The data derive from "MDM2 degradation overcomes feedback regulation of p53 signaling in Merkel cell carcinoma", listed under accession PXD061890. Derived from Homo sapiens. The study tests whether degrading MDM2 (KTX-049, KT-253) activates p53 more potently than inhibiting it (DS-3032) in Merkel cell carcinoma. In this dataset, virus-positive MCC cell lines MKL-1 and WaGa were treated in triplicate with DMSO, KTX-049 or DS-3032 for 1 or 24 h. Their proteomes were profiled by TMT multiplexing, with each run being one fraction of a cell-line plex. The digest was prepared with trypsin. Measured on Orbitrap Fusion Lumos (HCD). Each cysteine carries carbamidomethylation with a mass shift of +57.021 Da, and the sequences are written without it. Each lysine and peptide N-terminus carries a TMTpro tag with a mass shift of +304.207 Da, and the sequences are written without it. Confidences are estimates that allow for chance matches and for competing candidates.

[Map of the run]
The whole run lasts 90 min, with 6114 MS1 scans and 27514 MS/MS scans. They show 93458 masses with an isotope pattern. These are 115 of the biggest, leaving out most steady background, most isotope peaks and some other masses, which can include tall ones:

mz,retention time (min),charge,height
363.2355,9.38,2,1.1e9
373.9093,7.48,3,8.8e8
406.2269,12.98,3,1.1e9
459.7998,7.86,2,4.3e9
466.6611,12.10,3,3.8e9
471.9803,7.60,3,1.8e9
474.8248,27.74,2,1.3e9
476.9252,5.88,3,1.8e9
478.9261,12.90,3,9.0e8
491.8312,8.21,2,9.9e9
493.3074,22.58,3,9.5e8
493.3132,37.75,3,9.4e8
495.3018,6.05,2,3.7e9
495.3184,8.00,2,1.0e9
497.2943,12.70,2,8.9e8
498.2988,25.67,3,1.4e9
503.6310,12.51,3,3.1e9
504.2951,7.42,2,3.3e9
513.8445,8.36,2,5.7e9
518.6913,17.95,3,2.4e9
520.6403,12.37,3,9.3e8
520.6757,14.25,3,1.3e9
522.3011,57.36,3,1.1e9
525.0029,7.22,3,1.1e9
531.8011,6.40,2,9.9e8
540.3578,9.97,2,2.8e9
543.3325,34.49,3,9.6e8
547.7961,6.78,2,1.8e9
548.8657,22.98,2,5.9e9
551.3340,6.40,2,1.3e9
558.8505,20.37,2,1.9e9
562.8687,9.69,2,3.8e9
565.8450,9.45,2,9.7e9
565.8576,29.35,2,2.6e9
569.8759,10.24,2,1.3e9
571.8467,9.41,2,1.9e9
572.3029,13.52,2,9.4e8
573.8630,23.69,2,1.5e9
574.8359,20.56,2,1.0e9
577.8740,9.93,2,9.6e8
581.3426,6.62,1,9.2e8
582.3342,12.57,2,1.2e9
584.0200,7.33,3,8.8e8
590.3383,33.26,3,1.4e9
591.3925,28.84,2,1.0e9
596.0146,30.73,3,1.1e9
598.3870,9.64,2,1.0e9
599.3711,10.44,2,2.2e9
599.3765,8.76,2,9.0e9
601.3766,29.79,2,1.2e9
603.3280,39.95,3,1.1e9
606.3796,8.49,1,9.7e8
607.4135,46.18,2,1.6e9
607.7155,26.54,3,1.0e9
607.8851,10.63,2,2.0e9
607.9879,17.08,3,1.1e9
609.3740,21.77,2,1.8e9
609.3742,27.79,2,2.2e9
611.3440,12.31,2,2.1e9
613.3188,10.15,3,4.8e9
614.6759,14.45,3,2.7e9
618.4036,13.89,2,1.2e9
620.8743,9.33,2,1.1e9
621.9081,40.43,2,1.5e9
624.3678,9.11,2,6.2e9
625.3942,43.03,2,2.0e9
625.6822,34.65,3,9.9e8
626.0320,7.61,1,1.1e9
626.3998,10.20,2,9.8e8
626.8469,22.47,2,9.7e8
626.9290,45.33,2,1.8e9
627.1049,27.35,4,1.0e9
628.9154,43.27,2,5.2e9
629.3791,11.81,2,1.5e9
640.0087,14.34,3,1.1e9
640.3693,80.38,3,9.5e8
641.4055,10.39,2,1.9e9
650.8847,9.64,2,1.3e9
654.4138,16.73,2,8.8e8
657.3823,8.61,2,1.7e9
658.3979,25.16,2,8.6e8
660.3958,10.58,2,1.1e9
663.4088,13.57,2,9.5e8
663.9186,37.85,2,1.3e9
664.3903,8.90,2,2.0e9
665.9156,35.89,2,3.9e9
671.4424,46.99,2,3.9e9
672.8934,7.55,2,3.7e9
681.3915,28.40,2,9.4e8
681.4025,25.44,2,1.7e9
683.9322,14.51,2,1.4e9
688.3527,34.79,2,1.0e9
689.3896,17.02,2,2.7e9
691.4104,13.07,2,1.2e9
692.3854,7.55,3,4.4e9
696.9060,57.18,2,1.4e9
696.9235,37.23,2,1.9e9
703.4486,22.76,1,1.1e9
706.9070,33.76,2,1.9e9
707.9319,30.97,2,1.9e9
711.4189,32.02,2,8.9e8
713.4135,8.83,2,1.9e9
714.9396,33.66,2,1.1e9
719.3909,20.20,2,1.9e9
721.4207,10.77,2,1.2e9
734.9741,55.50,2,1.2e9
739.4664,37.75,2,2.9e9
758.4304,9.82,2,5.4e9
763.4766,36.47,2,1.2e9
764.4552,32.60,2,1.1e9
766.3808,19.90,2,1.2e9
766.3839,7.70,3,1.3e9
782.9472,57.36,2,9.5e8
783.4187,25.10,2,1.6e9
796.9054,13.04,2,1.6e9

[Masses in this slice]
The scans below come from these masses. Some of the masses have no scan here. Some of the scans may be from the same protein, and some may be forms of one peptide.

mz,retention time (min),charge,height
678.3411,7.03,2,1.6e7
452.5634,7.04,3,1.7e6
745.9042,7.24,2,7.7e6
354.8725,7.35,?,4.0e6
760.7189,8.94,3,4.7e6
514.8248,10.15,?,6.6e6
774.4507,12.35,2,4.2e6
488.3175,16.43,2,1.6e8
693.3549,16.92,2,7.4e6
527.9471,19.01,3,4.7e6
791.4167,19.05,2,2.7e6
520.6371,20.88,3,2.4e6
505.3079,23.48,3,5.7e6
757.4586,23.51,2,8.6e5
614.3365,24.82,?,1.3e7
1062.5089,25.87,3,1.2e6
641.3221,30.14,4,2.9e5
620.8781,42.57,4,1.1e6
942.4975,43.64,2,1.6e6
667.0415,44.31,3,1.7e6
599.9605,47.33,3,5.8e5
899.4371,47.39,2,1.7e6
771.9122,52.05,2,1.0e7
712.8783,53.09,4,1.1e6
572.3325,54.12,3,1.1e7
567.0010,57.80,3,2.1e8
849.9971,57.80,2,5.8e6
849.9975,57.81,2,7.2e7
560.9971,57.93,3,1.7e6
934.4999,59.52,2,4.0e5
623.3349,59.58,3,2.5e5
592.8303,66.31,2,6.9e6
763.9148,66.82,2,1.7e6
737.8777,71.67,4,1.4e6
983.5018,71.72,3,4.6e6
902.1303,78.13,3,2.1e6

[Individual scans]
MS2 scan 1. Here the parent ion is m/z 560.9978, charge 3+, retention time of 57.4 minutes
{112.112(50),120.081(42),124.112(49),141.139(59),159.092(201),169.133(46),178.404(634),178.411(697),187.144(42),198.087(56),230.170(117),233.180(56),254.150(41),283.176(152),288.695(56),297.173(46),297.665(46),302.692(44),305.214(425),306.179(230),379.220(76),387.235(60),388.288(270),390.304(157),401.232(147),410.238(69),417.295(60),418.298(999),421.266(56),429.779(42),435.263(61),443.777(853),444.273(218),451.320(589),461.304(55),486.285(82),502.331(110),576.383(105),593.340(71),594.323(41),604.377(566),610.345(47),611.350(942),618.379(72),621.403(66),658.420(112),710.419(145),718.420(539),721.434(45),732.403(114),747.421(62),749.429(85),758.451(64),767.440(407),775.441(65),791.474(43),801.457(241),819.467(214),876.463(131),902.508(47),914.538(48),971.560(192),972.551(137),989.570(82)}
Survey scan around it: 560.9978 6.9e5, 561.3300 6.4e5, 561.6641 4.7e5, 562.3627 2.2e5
Suggested sequence: LWNT[Dehydrated]LGVCK (65%)
Protein: Small ribosomal subunit protein RACK1 (RACK1, P63244), if the peptide is right
Peaks accounted for: 159.092 (imm W); 198.087 (int NT[Dehydrated]); 254.150 (int T[Dehydrated]LG); 297.665 (y_2-NH3 2+); 305.214 (whole tag); 306.179 (y_2 2+); 390.304 (a_1); 418.298 (b_1); 451.320 (y_1); 576.383 (a_2); 593.340 (y_2-H2O); 594.323 (y_2-NH3); 604.377 (b_2); 611.350 (y_2); 710.419 (y_3); 718.420 (b_3); 749.429 (y_4-H2O); 767.440 (y_4); 801.457 (b_4); 914.538 (b_5); 971.560 (b_6)

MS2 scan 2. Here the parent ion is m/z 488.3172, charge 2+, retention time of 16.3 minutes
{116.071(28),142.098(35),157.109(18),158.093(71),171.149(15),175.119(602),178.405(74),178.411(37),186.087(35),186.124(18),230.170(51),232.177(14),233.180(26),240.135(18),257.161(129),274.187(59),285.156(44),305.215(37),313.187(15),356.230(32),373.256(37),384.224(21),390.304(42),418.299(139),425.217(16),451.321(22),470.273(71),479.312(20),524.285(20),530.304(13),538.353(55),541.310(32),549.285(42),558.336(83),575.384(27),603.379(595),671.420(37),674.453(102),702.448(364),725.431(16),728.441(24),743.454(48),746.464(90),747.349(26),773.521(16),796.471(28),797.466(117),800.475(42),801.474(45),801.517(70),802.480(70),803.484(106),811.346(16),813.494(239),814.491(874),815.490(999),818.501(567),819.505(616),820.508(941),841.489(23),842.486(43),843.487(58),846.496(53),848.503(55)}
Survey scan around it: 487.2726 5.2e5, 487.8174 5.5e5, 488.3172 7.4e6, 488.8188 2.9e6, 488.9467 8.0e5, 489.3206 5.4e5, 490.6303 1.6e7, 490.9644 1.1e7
Suggested sequence: unassigned

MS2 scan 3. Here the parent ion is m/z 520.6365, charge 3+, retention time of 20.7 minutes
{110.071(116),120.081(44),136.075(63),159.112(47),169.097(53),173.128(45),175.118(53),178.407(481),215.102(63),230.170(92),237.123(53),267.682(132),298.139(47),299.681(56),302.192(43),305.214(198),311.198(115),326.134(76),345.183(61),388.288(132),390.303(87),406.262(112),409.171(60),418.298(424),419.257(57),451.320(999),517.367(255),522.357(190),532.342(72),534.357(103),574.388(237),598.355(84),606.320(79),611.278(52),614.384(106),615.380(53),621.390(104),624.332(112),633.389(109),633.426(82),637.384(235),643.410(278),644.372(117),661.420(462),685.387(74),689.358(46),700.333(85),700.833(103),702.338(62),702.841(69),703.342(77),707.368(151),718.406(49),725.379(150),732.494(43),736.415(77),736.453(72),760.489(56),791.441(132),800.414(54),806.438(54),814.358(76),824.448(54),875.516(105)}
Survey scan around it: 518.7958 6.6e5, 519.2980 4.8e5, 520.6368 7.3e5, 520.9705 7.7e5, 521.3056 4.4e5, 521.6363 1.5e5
Suggested sequence: LVGSVDSM[Oxidation]K (99%)
Protein: Brefeldin A-inhibited guanine nucleotide-exchange protein 3 (ARFGEF3, Q5TH69)
Peaks accounted for: 267.682 (y_2-CH4SO 2+); 299.681 (y_2 2+); 305.214 (whole tag); 390.303 (a_1); 418.298 (b_1); 451.320 (y_1); 517.367 (b_2); 534.357 (y_2-CH4SO); 574.388 (b_3); 598.355 (y_2); 621.390 (y_3-CH4SO); 633.426 (a_4); 643.410 (b_4-H2O); 661.420 (b_4); 685.387 (y_3); 732.494 (a_5); 736.415 (y_4-CH4SO); 760.489 (b_5); 800.414 (y_4); 875.516 (b_6)

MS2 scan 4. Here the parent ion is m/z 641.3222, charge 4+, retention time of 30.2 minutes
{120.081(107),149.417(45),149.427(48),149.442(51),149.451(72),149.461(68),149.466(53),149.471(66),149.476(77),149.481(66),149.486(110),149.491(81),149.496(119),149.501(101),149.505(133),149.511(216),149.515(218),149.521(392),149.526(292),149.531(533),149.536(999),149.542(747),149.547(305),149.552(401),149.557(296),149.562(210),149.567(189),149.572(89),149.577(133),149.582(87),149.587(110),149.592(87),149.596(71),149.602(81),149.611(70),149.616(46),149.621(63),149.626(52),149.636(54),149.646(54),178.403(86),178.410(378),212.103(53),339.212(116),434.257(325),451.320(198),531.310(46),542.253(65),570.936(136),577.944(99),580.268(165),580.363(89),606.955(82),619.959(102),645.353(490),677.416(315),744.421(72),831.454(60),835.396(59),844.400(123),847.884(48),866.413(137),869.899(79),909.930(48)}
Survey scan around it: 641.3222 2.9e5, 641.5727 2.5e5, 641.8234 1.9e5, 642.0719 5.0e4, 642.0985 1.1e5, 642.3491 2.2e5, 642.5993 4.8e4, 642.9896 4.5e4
Suggested sequence: EPNVSPSQVTENNFPEK + a calcium ion in place of two protons (+37.947 Da) (site open) (90%)
Protein: OTU domain-containing protein 4 (OTUD4, Q01804)
Peaks accounted for: 120.081 (imm F); 339.212 (y_3 2+); 434.257 (b_1); 451.320 (y_1); 531.310 (b_2); 580.363 (y_2); 645.353 (b_3); 677.416 (y_3); 744.421 (b_4); 831.454 (b_5); 866.413 (y_12 2+); 909.930 (y_13 2+)

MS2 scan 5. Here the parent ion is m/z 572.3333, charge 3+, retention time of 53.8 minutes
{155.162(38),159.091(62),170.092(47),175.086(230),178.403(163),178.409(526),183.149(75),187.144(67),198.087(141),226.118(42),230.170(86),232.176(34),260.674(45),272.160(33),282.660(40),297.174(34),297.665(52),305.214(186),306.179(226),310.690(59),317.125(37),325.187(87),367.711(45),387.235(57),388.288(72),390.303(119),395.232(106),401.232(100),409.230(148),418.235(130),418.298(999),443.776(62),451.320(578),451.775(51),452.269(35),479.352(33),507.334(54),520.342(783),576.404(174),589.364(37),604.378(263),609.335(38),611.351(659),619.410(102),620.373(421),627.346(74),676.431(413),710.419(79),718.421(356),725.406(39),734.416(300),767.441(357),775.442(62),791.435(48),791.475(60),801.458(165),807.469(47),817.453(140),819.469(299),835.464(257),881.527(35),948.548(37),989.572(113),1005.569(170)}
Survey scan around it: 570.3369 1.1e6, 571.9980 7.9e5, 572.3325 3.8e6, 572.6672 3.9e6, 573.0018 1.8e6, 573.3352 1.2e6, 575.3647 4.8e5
Suggested sequence: LW[Oxidation]NTLGVCK (75%)
Protein: Small ribosomal subunit protein RACK1 (RACK1, P63244), if the peptide is right
Peaks accounted for: 159.091 (imm W); 272.160 (int TLG); 297.665 (y_2-NH3 2+); 305.214 (whole tag); 306.179 (y_2 2+); 317.125 (int W[Oxidation]N); 390.303 (a_1); 418.298 (b_1); 451.320 (y_1); 611.351 (y_2); 620.373 (b_2); 710.419 (y_3); 734.416 (b_3); 767.441 (y_4); 807.469 (a_4); 817.453 (b_4-H2O); 835.464 (b_4); 948.548 (b_5); 1005.569 (b_6)

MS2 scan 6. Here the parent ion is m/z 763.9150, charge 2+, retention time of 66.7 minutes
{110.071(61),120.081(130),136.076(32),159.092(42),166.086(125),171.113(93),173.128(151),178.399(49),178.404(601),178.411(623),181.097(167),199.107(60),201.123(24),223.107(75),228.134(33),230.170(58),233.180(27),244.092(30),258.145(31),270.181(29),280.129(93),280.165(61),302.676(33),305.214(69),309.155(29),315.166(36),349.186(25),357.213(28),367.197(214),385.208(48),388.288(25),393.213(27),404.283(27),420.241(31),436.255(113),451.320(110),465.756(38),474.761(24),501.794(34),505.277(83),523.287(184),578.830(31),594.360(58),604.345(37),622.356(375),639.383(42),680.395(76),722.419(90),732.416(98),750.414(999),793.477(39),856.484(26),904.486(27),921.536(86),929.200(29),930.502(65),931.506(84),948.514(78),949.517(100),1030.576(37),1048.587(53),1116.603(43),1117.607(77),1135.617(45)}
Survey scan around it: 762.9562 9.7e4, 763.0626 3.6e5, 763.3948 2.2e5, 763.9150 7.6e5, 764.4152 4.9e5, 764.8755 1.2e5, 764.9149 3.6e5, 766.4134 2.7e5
Suggested sequence: MSVQPTVSLGGF (99%)
Protein: Nucleophosmin (NPM1, P06748)
Peaks accounted for: 120.081 (imm F); 166.086 (y_1); 171.113 (int LG); 173.128 (int TV-CO); 181.097 (int PT-H2O); 199.107 (int PT); 201.123 (int TV); 223.107 (y_2); 228.134 (int VQ); 258.145 (int SLG); 280.129 (y_3); 305.214 (whole tag); 315.166 (int SVQ); 357.213 (int VSLG); 385.208 (int PTVS); 393.213 (y_4); 436.255 (b_1); 505.277 (b_2-H2O); 523.287 (b_2); 594.360 (a_3); 604.345 (b_3-H2O); 622.356 (b_3); 722.419 (a_4); 750.414 (b_4); 930.502 (b_6-H2O); 948.514 (b_6); 1116.603 (b_8-H2O)

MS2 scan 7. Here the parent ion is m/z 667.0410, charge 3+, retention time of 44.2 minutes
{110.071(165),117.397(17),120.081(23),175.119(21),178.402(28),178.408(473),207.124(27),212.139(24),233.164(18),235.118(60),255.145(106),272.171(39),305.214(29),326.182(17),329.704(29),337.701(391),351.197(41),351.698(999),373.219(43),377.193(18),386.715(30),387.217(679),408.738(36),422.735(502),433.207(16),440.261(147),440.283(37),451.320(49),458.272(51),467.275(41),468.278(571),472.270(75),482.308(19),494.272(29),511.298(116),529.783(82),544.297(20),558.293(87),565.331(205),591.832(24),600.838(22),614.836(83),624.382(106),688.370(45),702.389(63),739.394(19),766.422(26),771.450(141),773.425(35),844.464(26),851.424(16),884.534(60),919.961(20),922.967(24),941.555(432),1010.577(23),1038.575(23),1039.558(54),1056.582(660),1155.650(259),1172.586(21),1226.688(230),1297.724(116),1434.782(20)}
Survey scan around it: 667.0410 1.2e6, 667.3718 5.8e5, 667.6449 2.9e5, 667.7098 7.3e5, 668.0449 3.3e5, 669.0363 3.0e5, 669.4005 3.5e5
Suggested sequence: YPHAAVN[Deamidated]GLFLAPAPR (99%)
Protein: ER membrane protein complex subunit 9 (EMC9, Q9Y3B6)
Peaks accounted for: 110.071 (imm H); 120.081 (imm F); 175.119 (y_1); 207.124 (int PH-CO); 235.118 (int PH); 255.145 (y_2-NH3); 272.171 (y_2); 305.214 (whole tag); 326.182 (y_3-NH3); 351.698 (b_3 2+); 377.193 (int PHAA); 387.217 (b_4 2+); 422.735 (b_5 2+); 433.207 (int N[Deamidated]GLF); 440.261 (y_4); 440.283 (a_1); 468.278 (b_1); 472.270 (b_6 2+); 494.272 (y_5-NH3); 511.298 (y_5); 529.783 (b_7 2+); 558.293 (b_8 2+); 565.331 (b_2); 614.836 (b_9 2+); 624.382 (y_6); 688.370 (b_10 2+); 702.389 (b_3); 766.422 (y_15 2+); 771.450 (y_7); 773.425 (b_4); 844.464 (b_5); 884.534 (y_8); 941.555 (y_9); 1039.558 (y_10-NH3); 1056.582 (y_10); 1155.650 (y_11); 1226.688 (y_12); 1297.724 (y_13); 1434.782 (y_14)

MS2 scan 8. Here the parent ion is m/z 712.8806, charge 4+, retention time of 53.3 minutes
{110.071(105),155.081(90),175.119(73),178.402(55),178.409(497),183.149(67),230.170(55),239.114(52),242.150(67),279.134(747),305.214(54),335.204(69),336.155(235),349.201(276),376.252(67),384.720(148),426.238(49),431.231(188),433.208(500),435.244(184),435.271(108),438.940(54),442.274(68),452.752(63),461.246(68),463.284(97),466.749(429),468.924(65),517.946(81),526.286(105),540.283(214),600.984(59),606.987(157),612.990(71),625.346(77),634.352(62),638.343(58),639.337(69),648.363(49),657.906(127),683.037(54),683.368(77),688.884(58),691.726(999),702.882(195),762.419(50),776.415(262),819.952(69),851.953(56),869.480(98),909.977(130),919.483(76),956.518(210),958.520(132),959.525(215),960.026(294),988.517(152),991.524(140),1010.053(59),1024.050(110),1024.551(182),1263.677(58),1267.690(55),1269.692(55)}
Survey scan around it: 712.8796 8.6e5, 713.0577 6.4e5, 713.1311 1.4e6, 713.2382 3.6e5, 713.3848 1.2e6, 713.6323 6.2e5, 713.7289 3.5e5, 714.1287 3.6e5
Suggested sequence: ASPHATPSTLHFPTSPIIQQPGPY (99%)
Protein: Nuclear factor 1 A-type (NFIA, Q12857)
Peaks accounted for: 110.071 (imm H); 155.081 (int PG); 242.150 (int IQ); 279.134 (y_2); 305.214 (whole tag); 336.155 (y_3); 349.201 (b_4 2+); 376.252 (b_1); 384.720 (b_5 2+); 426.238 (b_6-H2O 2+); 433.208 (y_4); 435.244 (b_6 2+); 463.284 (b_2); 468.924 (b_11 3+); 517.946 (b_12 3+); 612.990 (b_15 3+); 625.346 (b_10-H2O 2+); 634.352 (b_10 2+); 683.037 (b_17 3+); 683.368 (b_17 3+ isotope); 702.882 (b_11 2+); 776.415 (b_12 2+); 869.480 (b_6); 909.977 (b_15-H2O 2+); 1024.050 (b_17 2+); 1024.551 (b_17 2+ isotope); 1267.690 (b_10)

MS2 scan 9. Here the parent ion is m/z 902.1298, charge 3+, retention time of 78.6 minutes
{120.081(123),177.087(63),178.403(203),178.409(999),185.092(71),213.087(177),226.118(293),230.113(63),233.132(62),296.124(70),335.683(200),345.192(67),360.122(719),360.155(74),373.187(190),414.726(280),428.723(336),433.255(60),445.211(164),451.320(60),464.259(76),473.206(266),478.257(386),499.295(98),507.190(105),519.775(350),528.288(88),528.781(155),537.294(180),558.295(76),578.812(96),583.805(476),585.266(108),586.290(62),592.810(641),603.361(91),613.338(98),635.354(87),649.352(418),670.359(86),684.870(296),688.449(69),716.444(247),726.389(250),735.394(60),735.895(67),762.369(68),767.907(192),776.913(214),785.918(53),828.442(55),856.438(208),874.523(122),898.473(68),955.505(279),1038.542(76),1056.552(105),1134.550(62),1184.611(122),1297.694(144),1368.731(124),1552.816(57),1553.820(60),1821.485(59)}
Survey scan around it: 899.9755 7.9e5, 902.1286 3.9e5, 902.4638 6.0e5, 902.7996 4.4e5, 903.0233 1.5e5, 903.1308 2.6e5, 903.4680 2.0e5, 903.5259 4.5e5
Suggested sequence: GHNGWVTQIATTPQFPDM[Oxidation]ILSA (95%)
Protein: Small ribosomal subunit protein RACK1 (RACK1, P63244)
Peaks accounted for: 120.081 (imm F); 177.087 (y_2); 185.092 (int PD-CO); 213.087 (int PD); 226.118 (int PQ); 230.113 (int TQ); 335.683 (b_4 2+); 360.122 (int PDM[Oxidation]); 360.155 (int FPD); 373.187 (int PQF); 428.723 (b_5 2+); 473.206 (int PDM[Oxidation]I); 478.257 (b_6 2+); 499.295 (b_2); 507.190 (int FPDM[Oxidation]); 519.775 (b_7-H2O 2+); 528.781 (b_7 2+); 583.805 (b_8-H2O 2+); 585.266 (int PQFPD); 586.290 (int PDM[Oxidation]IL); 592.810 (b_8 2+); 613.338 (b_3); 649.352 (b_9 2+); 670.359 (b_4); 684.870 (b_10 2+); 726.389 (b_11-H2O 2+); 735.394 (b_11 2+); 735.895 (b_11 2+ isotope); 762.369 (y_7); 776.913 (b_12-H2O 2+); 785.918 (b_12 2+); 828.442 (a_5); 856.438 (b_5); 898.473 (b_14 2+); 955.505 (b_6); 1038.542 (b_7-H2O); 1056.552 (b_7); 1134.550 (y_10); 1184.611 (b_8); 1297.694 (b_9); 1368.731 (b_10); 1552.816 (b_12-H2O); 1553.820 (b_12-H2O isotope)

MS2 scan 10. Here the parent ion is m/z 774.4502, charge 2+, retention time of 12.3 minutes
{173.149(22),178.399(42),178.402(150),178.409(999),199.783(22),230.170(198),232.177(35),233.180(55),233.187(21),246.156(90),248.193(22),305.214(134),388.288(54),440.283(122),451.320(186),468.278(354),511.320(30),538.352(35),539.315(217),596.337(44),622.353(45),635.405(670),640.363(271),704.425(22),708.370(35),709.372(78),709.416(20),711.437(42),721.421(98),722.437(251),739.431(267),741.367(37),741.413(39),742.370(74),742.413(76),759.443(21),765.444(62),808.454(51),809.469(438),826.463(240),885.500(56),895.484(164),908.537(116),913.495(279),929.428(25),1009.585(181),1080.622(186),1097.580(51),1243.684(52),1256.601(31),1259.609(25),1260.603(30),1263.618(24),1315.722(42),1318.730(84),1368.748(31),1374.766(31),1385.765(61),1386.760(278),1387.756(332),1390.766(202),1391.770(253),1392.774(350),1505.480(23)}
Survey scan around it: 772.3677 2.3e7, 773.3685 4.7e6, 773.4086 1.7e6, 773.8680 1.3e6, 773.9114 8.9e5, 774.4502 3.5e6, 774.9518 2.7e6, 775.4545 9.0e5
Suggested sequence: YATVSSPSK (99%)
Protein: OTU domain-containing protein 4 (OTUD4, Q01804)
Peaks accounted for: 305.214 (whole tag); 440.283 (a_1); 451.320 (y_1); 468.278 (b_1); 511.320 (a_2); 538.352 (y_2); 539.315 (b_2); 622.353 (b_3-H2O); 635.405 (y_3); 640.363 (b_3); 704.425 (y_4-H2O); 711.437 (a_4); 721.421 (b_4-H2O); 722.437 (y_4); 739.431 (b_4); 765.444 (precursor-H2O 2+); 808.454 (b_5-H2O); 809.469 (y_5); 826.463 (b_5); 885.500 (a_6); 895.484 (b_6-H2O); 908.537 (y_6); 913.495 (b_6); 1009.585 (y_7); 1080.622 (y_8); 1097.580 (b_8)

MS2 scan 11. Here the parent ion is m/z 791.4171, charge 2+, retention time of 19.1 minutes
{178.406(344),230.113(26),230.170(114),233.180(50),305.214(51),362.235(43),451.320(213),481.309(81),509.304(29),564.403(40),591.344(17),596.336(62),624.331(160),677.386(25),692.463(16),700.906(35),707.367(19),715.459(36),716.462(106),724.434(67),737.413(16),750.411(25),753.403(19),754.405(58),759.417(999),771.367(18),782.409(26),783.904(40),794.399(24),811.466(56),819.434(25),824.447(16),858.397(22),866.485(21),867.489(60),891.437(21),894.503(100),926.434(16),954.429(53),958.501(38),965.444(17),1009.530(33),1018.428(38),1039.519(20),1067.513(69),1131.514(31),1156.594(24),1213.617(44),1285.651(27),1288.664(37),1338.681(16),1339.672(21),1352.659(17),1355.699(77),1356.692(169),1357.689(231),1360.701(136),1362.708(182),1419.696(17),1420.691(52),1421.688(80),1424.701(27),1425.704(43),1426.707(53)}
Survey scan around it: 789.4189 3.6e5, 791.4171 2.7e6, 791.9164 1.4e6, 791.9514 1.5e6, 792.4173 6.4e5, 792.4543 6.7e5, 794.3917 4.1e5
Suggested sequence: GFDM[Oxidation]SCIK (99%)
Protein: Protein arginine N-methyltransferase 1 (PRMT1, Q99873)
Peaks accounted for: 305.214 (whole tag); 362.235 (b_1); 451.320 (y_1); 481.309 (a_2); 509.304 (b_2); 564.403 (y_2); 596.336 (a_3); 624.331 (b_3); 707.367 (b_4-CH4SO); 724.434 (y_3); 759.417 (precursor-CH4SO 2+); 771.367 (b_4); 782.409 (precursor-H2O 2+); 794.399 (b_5-CH4SO); 811.466 (y_4); 858.397 (b_5); 894.503 (y_5-CH4SO); 954.429 (b_6-CH4SO); 958.501 (y_5); 1009.530 (y_6-CH4SO); 1018.428 (b_6); 1067.513 (b_7-CH4SO); 1131.514 (b_7); 1156.594 (y_7-CH4SO)

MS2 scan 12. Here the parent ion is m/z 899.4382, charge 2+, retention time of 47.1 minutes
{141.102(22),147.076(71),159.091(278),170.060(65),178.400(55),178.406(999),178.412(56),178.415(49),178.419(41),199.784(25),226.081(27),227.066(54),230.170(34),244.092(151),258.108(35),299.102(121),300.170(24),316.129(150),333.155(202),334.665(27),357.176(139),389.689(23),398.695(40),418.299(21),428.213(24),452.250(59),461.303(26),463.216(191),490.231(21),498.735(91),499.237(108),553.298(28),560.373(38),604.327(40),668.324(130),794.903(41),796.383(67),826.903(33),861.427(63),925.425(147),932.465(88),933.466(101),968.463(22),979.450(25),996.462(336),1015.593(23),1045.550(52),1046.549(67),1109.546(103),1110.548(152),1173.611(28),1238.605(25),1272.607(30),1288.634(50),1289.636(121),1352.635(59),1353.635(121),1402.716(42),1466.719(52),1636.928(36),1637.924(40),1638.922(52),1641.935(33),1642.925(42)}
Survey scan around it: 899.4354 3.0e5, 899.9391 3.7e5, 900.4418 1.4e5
Suggested sequence: M[Oxidation]TDQEAIQDLWQ (99%)
Protein: Nucleophosmin (NPM1, P06748)
Peaks accounted for: 147.076 (y_1); 159.091 (imm W); 316.129 (y_2-NH3); 333.155 (y_2); 357.176 (int IQD); 428.213 (int AIQD); 452.250 (b_1); 553.298 (b_2); 604.327 (b_3-CH4SO); 668.324 (b_3); 796.383 (b_4); 861.427 (b_5-CH4SO); 925.425 (b_5); 932.465 (b_6-CH4SO); 933.466 (b_6-CH4SO isotope); 968.463 (a_6); 996.462 (b_6); 1045.550 (b_7-CH4SO); 1046.549 (b_7-CH4SO isotope); 1109.546 (b_7); 1173.611 (b_8-CH4SO); 1288.634 (b_9-CH4SO); 1352.635 (b_9)

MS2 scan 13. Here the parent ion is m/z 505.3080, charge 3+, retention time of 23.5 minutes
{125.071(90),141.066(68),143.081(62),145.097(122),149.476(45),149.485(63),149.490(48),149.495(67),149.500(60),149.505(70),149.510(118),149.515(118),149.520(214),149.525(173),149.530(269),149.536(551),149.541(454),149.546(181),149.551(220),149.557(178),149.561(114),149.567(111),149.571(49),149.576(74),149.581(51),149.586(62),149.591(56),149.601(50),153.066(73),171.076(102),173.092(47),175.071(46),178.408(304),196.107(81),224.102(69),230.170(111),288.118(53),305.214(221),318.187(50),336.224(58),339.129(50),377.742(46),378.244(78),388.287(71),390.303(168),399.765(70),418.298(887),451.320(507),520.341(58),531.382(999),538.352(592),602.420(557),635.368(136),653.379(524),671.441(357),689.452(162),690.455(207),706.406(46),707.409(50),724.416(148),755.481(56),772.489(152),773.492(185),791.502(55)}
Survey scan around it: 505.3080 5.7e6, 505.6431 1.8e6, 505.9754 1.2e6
Suggested sequence: ILASTADSK (99%)
Protein: Rho guanine nucleotide exchange factor 12 (ARHGEF12, Q9NZN5)
Peaks accounted for: 145.097 (int TA-CO); 173.092 (int TA); 288.118 (int TAD); 305.214 (whole tag); 318.187 (y_3-H2O 2+); 390.303 (a_1); 418.298 (b_1); 451.320 (y_1); 520.341 (y_2-H2O); 531.382 (b_2); 538.352 (y_2); 602.420 (b_3); 635.368 (y_3-H2O); 653.379 (y_3); 671.441 (b_4-H2O); 689.452 (b_4); 706.406 (y_4-H2O); 724.416 (y_4); 772.489 (b_5-H2O)

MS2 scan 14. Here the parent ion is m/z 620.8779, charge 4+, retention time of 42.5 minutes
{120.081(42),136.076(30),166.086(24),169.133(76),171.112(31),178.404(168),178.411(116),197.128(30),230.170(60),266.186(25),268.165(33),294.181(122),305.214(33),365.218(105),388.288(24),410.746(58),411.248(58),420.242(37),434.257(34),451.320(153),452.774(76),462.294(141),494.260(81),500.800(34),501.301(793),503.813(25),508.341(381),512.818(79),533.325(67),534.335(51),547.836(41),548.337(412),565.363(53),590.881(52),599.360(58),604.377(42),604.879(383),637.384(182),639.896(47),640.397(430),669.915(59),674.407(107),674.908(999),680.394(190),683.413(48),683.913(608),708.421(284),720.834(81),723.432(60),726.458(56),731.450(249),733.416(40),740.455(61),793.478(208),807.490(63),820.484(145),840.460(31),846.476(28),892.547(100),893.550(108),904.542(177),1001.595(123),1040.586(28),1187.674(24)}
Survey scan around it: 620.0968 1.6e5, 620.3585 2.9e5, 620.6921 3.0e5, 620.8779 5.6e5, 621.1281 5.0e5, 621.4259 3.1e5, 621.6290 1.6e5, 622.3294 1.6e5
Suggested sequence: KADTALASIPPVAEGK (99%)
Protein: OTU domain-containing protein 4 (OTUD4, Q01804)
Peaks accounted for: 169.133 (int PV-CO); 171.112 (int VA); 197.128 (int PV); 268.165 (int PVA); 294.181 (int PPV); 305.214 (whole tag); 365.218 (int PPVA); 451.320 (y_1); 452.774 (y_6 2+); 462.294 (b_3 2+); 494.260 (int PPVAE); 501.301 (y_7 2+); 503.813 (b_4-H2O 2+); 508.341 (y_2); 512.818 (b_4 2+); 548.337 (b_5 2+); 604.879 (b_6 2+); 637.384 (y_3); 640.397 (b_7 2+); 674.908 (b_8-H2O 2+); 683.913 (b_8 2+); 708.421 (y_4); 731.450 (b_9-H2O 2+); 740.455 (b_9 2+); 807.490 (y_5); 904.542 (y_6); 1001.595 (y_7)

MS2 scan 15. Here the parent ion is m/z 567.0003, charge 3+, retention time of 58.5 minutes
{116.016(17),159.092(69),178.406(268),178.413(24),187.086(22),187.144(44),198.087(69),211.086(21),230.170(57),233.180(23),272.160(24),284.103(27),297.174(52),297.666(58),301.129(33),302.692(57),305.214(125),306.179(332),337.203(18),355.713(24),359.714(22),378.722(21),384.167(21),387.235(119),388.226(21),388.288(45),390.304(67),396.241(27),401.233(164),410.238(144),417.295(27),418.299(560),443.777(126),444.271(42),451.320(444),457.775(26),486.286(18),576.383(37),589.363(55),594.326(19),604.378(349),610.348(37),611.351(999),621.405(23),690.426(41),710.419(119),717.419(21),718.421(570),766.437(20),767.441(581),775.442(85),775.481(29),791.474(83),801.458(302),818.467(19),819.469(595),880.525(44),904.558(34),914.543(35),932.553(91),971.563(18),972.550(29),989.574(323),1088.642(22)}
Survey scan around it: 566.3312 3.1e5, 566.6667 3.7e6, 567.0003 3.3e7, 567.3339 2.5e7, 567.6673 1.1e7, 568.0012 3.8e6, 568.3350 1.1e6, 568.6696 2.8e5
Suggested sequence: LWNTLGVCK (99%)
Protein: Small ribosomal subunit protein RACK1 (RACK1, P63244)
Peaks accounted for: 159.092 (imm W); 272.160 (int TLG); 297.666 (y_2-NH3 2+); 301.129 (int WN); 305.214 (whole tag); 306.179 (y_2 2+); 355.713 (y_3 2+); 390.304 (a_1); 418.299 (b_1); 451.320 (y_1); 576.383 (a_2); 594.326 (y_2-NH3); 604.378 (b_2); 611.351 (y_2); 690.426 (a_3); 710.419 (y_3); 718.421 (b_3); 767.441 (y_4); 791.474 (a_4); 801.458 (b_4-H2O); 819.469 (b_4); 880.525 (y_5); 904.558 (a_5); 914.543 (b_5-H2O); 932.553 (b_5); 971.563 (b_6-H2O); 972.550 (b_6-NH3); 989.574 (b_6); 1088.642 (b_7)

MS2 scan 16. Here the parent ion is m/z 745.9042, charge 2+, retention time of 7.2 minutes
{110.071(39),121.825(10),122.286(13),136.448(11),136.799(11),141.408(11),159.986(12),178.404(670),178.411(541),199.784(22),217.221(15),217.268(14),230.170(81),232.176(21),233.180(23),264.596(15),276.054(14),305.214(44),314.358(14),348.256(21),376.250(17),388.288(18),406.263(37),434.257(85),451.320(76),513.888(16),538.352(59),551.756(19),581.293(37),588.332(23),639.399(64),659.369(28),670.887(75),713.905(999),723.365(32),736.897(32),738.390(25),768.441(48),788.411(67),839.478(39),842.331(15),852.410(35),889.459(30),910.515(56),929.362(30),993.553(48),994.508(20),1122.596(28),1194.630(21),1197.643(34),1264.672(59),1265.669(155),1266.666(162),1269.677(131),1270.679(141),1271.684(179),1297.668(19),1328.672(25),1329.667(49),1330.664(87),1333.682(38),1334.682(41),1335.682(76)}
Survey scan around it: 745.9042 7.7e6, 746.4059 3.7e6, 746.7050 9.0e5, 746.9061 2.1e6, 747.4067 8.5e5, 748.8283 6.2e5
Suggested sequence: EM[Oxidation]AAETSK (90%)
Protein: Paired amphipathic helix protein Sin3a (SIN3A, Q96ST3)
Peaks accounted for: 305.214 (whole tag); 406.263 (a_1); 434.257 (b_1); 451.320 (y_1); 538.352 (y_2); 581.293 (b_2); 588.332 (b_3-CH4SO); 639.399 (y_3); 659.369 (b_4-CH4SO); 713.905 (precursor-CH4SO 2+); 723.365 (b_4); 736.897 (precursor-H2O 2+); 768.441 (y_4); 788.411 (b_5-CH4SO); 839.478 (y_5); 852.410 (b_5); 889.459 (b_6-CH4SO); 910.515 (y_6); 993.553 (y_7-CH4SO)

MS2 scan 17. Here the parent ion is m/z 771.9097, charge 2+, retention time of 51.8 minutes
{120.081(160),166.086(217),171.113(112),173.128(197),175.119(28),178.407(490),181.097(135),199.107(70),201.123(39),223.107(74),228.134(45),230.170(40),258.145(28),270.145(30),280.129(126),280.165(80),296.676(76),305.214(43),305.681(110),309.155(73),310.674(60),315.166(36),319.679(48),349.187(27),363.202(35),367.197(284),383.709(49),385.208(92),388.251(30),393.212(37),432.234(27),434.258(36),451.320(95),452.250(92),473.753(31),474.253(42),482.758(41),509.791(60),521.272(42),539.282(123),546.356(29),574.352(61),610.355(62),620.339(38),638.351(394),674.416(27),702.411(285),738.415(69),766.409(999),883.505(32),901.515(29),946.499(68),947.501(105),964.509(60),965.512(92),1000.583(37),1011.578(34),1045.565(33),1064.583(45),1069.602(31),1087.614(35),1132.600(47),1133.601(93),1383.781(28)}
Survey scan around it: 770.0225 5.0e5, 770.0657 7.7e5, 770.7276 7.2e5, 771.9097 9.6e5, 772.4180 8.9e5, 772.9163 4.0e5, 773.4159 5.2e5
Compared with scan 6, the neutral mass is about 15.99 Da heavier. The peaks in common include that scan's y_1, y_2, y_3 and y_4. Moved by the same mass: that scan's b_1 to 452.250, b_2 to 539.282, b_3 to 638.351, b_4 to 766.409, b_6 to 964.509.
Suggested sequence: M[Oxidation]SVQPTVSLGGF (99%)
Protein: Nucleophosmin (NPM1, P06748)
Peaks accounted for: 120.081 (imm F); 166.086 (y_1); 171.113 (int LG); 173.128 (int TV-CO); 181.097 (int PT-H2O); 199.107 (int PT); 201.123 (int TV); 223.107 (y_2); 228.134 (int VQ); 258.145 (int SLG); 280.129 (y_3); 305.214 (whole tag); 315.166 (int SVQ); 385.208 (int PTVS); 393.212 (y_4); 452.250 (b_1); 521.272 (b_2-H2O); 539.282 (b_2); 574.352 (b_3-CH4SO); 610.355 (a_3); 620.339 (b_3-H2O); 638.351 (b_3); 702.411 (b_4-CH4SO); 738.415 (a_4); 766.409 (b_4); 946.499 (b_6-H2O); 964.509 (b_6); 1045.565 (b_7-H2O); 1132.600 (b_8-H2O)

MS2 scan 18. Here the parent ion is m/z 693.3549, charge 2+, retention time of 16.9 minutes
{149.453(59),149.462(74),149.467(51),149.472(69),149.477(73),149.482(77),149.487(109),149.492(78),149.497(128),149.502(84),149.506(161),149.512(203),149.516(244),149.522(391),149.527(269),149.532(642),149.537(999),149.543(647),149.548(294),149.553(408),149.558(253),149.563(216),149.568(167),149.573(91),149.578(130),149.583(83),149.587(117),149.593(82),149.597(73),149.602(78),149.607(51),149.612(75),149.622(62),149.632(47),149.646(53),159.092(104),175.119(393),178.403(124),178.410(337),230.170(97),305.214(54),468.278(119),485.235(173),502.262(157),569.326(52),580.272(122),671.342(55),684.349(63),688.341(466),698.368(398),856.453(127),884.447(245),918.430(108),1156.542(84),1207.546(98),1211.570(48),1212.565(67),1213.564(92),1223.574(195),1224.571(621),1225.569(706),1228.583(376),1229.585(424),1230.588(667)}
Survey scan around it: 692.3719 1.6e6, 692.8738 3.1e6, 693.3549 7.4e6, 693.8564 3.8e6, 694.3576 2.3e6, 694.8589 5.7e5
Suggested sequence: YTEWPTER (99%)
Protein: Rho guanine nucleotide exchange factor 12 (ARHGEF12, Q9NZN5)
Peaks accounted for: 159.092 (imm W); 175.119 (y_1); 305.214 (whole tag); 468.278 (b_1); 485.235 (y_4-NH3); 502.262 (y_4); 569.326 (b_2); 684.349 (precursor-H2O 2+); 688.341 (y_5); 698.368 (b_3); 856.453 (a_4); 884.447 (b_4); 918.430 (y_7)

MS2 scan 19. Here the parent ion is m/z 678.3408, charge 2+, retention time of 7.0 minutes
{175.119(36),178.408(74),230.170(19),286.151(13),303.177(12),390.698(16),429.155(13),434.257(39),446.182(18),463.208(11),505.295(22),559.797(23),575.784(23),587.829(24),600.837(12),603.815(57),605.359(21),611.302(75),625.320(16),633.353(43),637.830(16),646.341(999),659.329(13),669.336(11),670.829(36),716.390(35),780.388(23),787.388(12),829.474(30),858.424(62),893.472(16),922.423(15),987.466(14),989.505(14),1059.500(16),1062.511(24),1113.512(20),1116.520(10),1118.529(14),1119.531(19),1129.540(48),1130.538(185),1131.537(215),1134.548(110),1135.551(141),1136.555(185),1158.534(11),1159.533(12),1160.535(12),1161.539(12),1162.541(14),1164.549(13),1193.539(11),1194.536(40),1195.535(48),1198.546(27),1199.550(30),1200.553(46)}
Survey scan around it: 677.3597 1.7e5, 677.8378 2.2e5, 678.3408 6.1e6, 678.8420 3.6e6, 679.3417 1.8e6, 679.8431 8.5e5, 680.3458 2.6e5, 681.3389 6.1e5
Suggested sequence: EAQM[Oxidation]LCQR (90%)
Protein: Tetratricopeptide repeat protein 39A (TTC39A, Q5SRH9)
Peaks accounted for: 175.119 (y_1); 286.151 (y_2-NH3); 303.177 (y_2); 434.257 (b_1); 446.182 (y_3-NH3); 463.208 (y_3); 505.295 (b_2); 605.359 (a_3); 633.353 (b_3); 646.341 (precursor-CH4SO 2+); 659.329 (y_5-CH4SO); 669.336 (precursor-H2O 2+); 716.390 (b_4-CH4SO); 780.388 (b_4); 787.388 (y_6-CH4SO); 829.474 (b_5-CH4SO); 858.424 (y_7-CH4SO); 893.472 (b_5); 922.423 (y_7); 989.505 (b_6-CH4SO)

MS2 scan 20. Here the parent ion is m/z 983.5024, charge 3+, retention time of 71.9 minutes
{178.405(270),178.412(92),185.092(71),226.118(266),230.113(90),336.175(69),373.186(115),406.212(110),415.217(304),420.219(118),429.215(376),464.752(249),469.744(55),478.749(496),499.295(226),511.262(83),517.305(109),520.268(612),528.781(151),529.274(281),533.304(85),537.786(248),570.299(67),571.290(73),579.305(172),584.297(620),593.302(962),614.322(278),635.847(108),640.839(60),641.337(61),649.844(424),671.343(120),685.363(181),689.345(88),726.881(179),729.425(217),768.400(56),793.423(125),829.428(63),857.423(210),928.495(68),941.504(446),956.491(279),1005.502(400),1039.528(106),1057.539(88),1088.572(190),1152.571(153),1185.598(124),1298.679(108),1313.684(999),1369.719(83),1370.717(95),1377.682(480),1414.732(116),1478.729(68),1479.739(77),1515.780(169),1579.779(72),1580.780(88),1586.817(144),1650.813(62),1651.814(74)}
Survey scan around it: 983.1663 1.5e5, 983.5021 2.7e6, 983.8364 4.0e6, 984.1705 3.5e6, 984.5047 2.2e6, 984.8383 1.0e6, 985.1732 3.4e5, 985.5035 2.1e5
Suggested sequence: GHN[Deamidated]GWVTQIATTPQFPDM[Oxidation]ILSASR (99%)
Protein: Small ribosomal subunit protein RACK1 (RACK1, P63244)
Peaks accounted for: 226.118 (int PQ); 230.113 (int TQ); 336.175 (b_4 2+); 373.186 (int PQF); 420.219 (y_4); 429.215 (b_5 2+); 469.744 (b_6-H2O 2+); 478.749 (b_6 2+); 499.295 (b_2); 520.268 (b_7-H2O 2+); 529.274 (b_7 2+); 533.304 (y_5); 584.297 (b_8-H2O 2+); 593.302 (b_8 2+); 614.322 (b_3); 640.839 (b_9-H2O 2+); 641.337 (b_9-NH3 2+); 649.844 (b_9 2+); 671.343 (b_4); 685.363 (b_10 2+); 689.345 (y_12 2+); 726.881 (b_11-H2O 2+); 729.425 (y_7-CH4SO); 793.423 (y_7); 829.428 (a_5); 857.423 (b_5); 928.495 (a_6); 941.504 (y_9-CH4SO); 956.491 (b_6); 1005.502 (y_9); 1039.528 (b_7-H2O); 1057.539 (b_7); 1088.572 (y_10-CH4SO); 1152.571 (y_10); 1185.598 (b_8); 1298.679 (b_9); 1313.684 (y_12-CH4SO); 1369.719 (b_10); 1370.717 (b_10 isotope); 1377.682 (y_12); 1414.732 (y_13-CH4SO); 1478.729 (y_13); 1479.739 (y_13 isotope); 1515.780 (y_14-CH4SO); 1579.779 (y_14); 1580.780 (y_14 isotope); 1586.817 (y_15-CH4SO); 1650.813 (y_15); 1651.814 (y_15 isotope)

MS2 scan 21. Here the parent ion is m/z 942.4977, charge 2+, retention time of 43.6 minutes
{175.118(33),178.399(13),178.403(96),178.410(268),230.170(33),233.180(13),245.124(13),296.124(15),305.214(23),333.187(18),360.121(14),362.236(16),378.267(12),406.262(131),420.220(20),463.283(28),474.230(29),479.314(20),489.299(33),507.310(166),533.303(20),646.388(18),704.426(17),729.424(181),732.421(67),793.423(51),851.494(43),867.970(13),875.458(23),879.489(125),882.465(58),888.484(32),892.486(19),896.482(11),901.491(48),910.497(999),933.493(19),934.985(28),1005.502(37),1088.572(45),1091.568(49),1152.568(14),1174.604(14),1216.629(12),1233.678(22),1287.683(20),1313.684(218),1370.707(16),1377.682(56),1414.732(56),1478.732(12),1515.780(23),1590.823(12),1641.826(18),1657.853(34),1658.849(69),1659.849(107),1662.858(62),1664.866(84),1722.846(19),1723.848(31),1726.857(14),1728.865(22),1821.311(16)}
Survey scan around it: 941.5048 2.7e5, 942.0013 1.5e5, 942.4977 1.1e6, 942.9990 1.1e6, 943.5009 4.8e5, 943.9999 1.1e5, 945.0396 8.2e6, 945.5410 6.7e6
Against scan 20, this peptide measures about 1064.50 Da lighter. Recurring here: that scan's y_4, y_5, y_7, y_9, y_10, y_12 and y_13.
Suggested sequence: TTPQFPDM[Oxidation]ILSASR (99%)
Protein: Small ribosomal subunit protein RACK1 (RACK1, P63244)
Peaks accounted for: 175.118 (y_1); 245.124 (y_2-NH3); 305.214 (whole tag); 333.187 (y_3); 360.121 (int PDM[Oxidation]); 378.267 (a_1); 406.262 (b_1); 420.220 (y_4); 479.314 (a_2); 489.299 (b_2-H2O); 507.310 (b_2); 533.303 (y_5); 646.388 (y_6); 704.426 (a_4); 729.424 (y_7-CH4SO); 732.421 (b_4); 793.423 (y_7); 851.494 (a_5); 879.489 (b_5); 910.497 (precursor-CH4SO 2+); 933.493 (precursor-H2O 2+); 1005.502 (y_9); 1088.572 (y_10-CH4SO); 1091.568 (b_7); 1152.568 (y_10); 1174.604 (b_8-CH4SO); 1216.629 (y_11-CH4SO); 1287.683 (b_9-CH4SO); 1313.684 (y_12-CH4SO); 1377.682 (y_12); 1414.732 (y_13-CH4SO); 1478.732 (y_13)

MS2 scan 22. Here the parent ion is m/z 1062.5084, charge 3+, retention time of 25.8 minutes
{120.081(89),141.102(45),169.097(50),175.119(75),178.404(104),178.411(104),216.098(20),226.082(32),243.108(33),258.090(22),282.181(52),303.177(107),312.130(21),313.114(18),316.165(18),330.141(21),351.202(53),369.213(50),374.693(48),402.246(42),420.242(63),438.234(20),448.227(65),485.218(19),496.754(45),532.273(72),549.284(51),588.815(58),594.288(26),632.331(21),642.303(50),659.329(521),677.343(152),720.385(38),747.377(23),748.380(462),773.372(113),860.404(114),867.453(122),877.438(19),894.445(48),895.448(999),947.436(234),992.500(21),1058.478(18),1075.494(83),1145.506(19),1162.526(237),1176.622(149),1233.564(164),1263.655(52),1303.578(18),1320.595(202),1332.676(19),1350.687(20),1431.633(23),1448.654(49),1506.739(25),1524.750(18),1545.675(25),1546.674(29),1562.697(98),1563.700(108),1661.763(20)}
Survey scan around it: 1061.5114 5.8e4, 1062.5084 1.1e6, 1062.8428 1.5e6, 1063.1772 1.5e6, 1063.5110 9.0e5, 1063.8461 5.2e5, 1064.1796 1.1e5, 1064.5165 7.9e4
Suggested sequence: DEQAFPALSSSSVNQSASQSSNPCVQR (99%)
Protein: OTU domain-containing protein 4 (OTUD4, Q01804)
Peaks accounted for: 120.081 (imm F); 141.102 (int PA-CO); 169.097 (int PA); 175.119 (y_1); 216.098 (int QS); 243.108 (int NQ); 258.090 (int PC); 282.181 (int PAL); 303.177 (y_2); 312.130 (int NQS-H2O); 316.165 (int AFP); 330.141 (int NQS); 369.213 (int PALS); 402.246 (y_3); 420.242 (b_1); 485.218 (int PCVQ); 549.284 (b_2); 642.303 (y_5-NH3); 659.329 (y_5); 677.343 (b_3); 720.385 (a_4); 748.380 (b_4); 773.372 (y_6); 860.404 (y_7); 867.453 (a_5); 877.438 (b_5-H2O); 895.448 (b_5); 947.436 (y_8); 992.500 (b_6); 1058.478 (y_9-NH3); 1075.494 (y_9); 1145.506 (y_10-NH3); 1162.526 (y_10); 1176.622 (b_8); 1233.564 (y_11); 1263.655 (b_9); 1303.578 (y_12-NH3); 1320.595 (y_12); 1332.676 (b_10-H2O); 1350.687 (b_10); 1431.633 (y_13-NH3); 1448.654 (y_13); 1506.739 (b_12-H2O); 1524.750 (b_12); 1545.675 (y_14-NH3); 1546.674 (y_14-NH3 isotope); 1562.697 (y_14); 1563.700 (y_14 isotope); 1661.763 (y_15)

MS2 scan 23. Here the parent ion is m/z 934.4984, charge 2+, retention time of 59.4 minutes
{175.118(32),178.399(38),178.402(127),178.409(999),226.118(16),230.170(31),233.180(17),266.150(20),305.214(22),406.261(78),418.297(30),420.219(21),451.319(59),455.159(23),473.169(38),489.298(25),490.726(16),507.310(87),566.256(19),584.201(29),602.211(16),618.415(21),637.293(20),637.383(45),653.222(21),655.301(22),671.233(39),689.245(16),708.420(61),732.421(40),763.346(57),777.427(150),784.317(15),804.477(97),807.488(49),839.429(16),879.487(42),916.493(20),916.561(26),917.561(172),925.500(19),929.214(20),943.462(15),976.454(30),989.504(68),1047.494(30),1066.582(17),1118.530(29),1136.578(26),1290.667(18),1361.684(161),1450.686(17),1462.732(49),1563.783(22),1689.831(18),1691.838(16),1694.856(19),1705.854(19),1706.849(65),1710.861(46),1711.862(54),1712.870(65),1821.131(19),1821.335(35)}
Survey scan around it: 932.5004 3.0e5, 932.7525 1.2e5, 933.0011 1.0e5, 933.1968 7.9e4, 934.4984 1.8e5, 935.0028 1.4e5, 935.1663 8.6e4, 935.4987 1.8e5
Against scan 21, this peptide measures about 16.00 Da lighter. The peaks in common include that scan's b_1, b_2, b_4, b_5, y_1 and y_4. Shifted by that mass: that scan's y_7 to 777.427, y_9 to 989.504, y_10 to 1136.578, y_12 to 1361.684, y_13 to 1462.732.
Suggested sequence: TTPQFPDMILSASR (99%)
Protein: Small ribosomal subunit protein RACK1 (RACK1, P63244)
Peaks accounted for: 175.118 (y_1); 305.214 (whole tag); 406.261 (b_1); 420.219 (y_4); 489.298 (b_2-H2O); 507.310 (b_2); 732.421 (b_4); 777.427 (y_7); 879.487 (b_5); 925.500 (precursor-H2O 2+); 989.504 (y_9); 1136.578 (y_10); 1361.684 (y_12); 1462.732 (y_13)

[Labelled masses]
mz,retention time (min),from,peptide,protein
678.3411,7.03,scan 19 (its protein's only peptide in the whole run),EAQM[Oxidation]LCQR,TTC39A (rests on one peptide)
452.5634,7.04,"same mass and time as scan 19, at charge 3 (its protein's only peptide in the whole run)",EAQM[Oxidation]LCQR,TTC39A (rests on one peptide)
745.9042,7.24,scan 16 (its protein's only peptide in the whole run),EM[Oxidation]AAETSK,SIN3A (rests on one peptide)
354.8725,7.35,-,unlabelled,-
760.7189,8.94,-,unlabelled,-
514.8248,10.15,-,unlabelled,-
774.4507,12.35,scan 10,YATVSSPSK,OTUD4
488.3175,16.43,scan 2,unlabelled,-
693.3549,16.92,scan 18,YTEWPTER,ARHGEF12
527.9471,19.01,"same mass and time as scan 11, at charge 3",GFDM[Oxidation]SCIK,PRMT1
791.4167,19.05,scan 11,GFDM[Oxidation]SCIK,PRMT1
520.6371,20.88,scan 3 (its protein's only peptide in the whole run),LVGSVDSM[Oxidation]K,ARFGEF3 (rests on one peptide)
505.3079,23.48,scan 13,ILASTADSK,ARHGEF12
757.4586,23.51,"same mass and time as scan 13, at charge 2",ILASTADSK,ARHGEF12
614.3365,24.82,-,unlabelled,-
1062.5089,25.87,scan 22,DEQAFPALSSSSVNQSASQSSNPCVQR,OTUD4
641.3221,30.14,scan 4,"EPNVSPSQVTENNFPEK, carrying a calcium ion in place of two protons (+37.947 Da) at an undetermined site",OTUD4
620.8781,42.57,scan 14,KADTALASIPPVAEGK,OTUD4
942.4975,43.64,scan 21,TTPQFPDM[Oxidation]ILSASR,RACK1
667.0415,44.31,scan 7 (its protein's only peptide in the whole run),YPHAAVN[Deamidated]GLFLAPAPR,EMC9 (rests on one peptide)
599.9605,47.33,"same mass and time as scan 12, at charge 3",M[Oxidation]TDQEAIQDLWQ,NPM1
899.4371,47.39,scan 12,M[Oxidation]TDQEAIQDLWQ,NPM1
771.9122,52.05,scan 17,M[Oxidation]SVQPTVSLGGF,NPM1
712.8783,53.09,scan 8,ASPHATPSTLHFPTSPIIQQPGPY,NFIA
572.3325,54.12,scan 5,LW[Oxidation]NTLGVCK (uncertain),"RACK1, if the peptide is right"
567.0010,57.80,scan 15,LWNTLGVCK,RACK1
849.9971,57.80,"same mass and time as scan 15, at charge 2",LWNTLGVCK,RACK1
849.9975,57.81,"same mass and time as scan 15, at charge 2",LWNTLGVCK,RACK1
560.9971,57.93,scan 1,LWNT[Dehydrated]LGVCK (uncertain),"RACK1, if the peptide is right"
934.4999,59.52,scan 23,TTPQFPDMILSASR,RACK1
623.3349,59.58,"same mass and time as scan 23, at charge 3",TTPQFPDMILSASR,RACK1
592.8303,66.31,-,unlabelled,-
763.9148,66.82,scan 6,MSVQPTVSLGGF,NPM1
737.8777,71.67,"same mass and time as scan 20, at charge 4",GHN[Deamidated]GWVTQIATTPQFPDM[Oxidation]ILSASR,RACK1
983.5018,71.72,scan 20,GHN[Deamidated]GWVTQIATTPQFPDM[Oxidation]ILSASR,RACK1
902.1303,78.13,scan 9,GHNGWVTQIATTPQFPDM[Oxidation]ILSA,RACK1

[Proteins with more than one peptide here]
- Scans 4, 10, 14 and 22: 4 peptides of OTU domain-containing protein 4 (OTUD4, Q01804). These scans cover residues 122-138, 466-492, 541-549 and 945-960 of its 1114 residues.
- Scans 6, 12 and 17: 2 peptides of Nucleophosmin (NPM1, P06748). These scans cover residues 81-92 and 278-289 of its 294 residues.
- Scans 9, 15, 20, 21 and 23: 4 peptides of Small ribosomal subunit protein RACK1 (RACK1, P63244). These scans cover residues 13-36 and 131-139 of its 317 residues. Scans 1 and 5 may belong here too.
- Scans 13 and 18: 2 peptides of Rho guanine nucleotide exchange factor 12 (ARHGEF12, Q9NZN5). These scans cover residues 950-957 and 1065-1073 of its 1544 residues.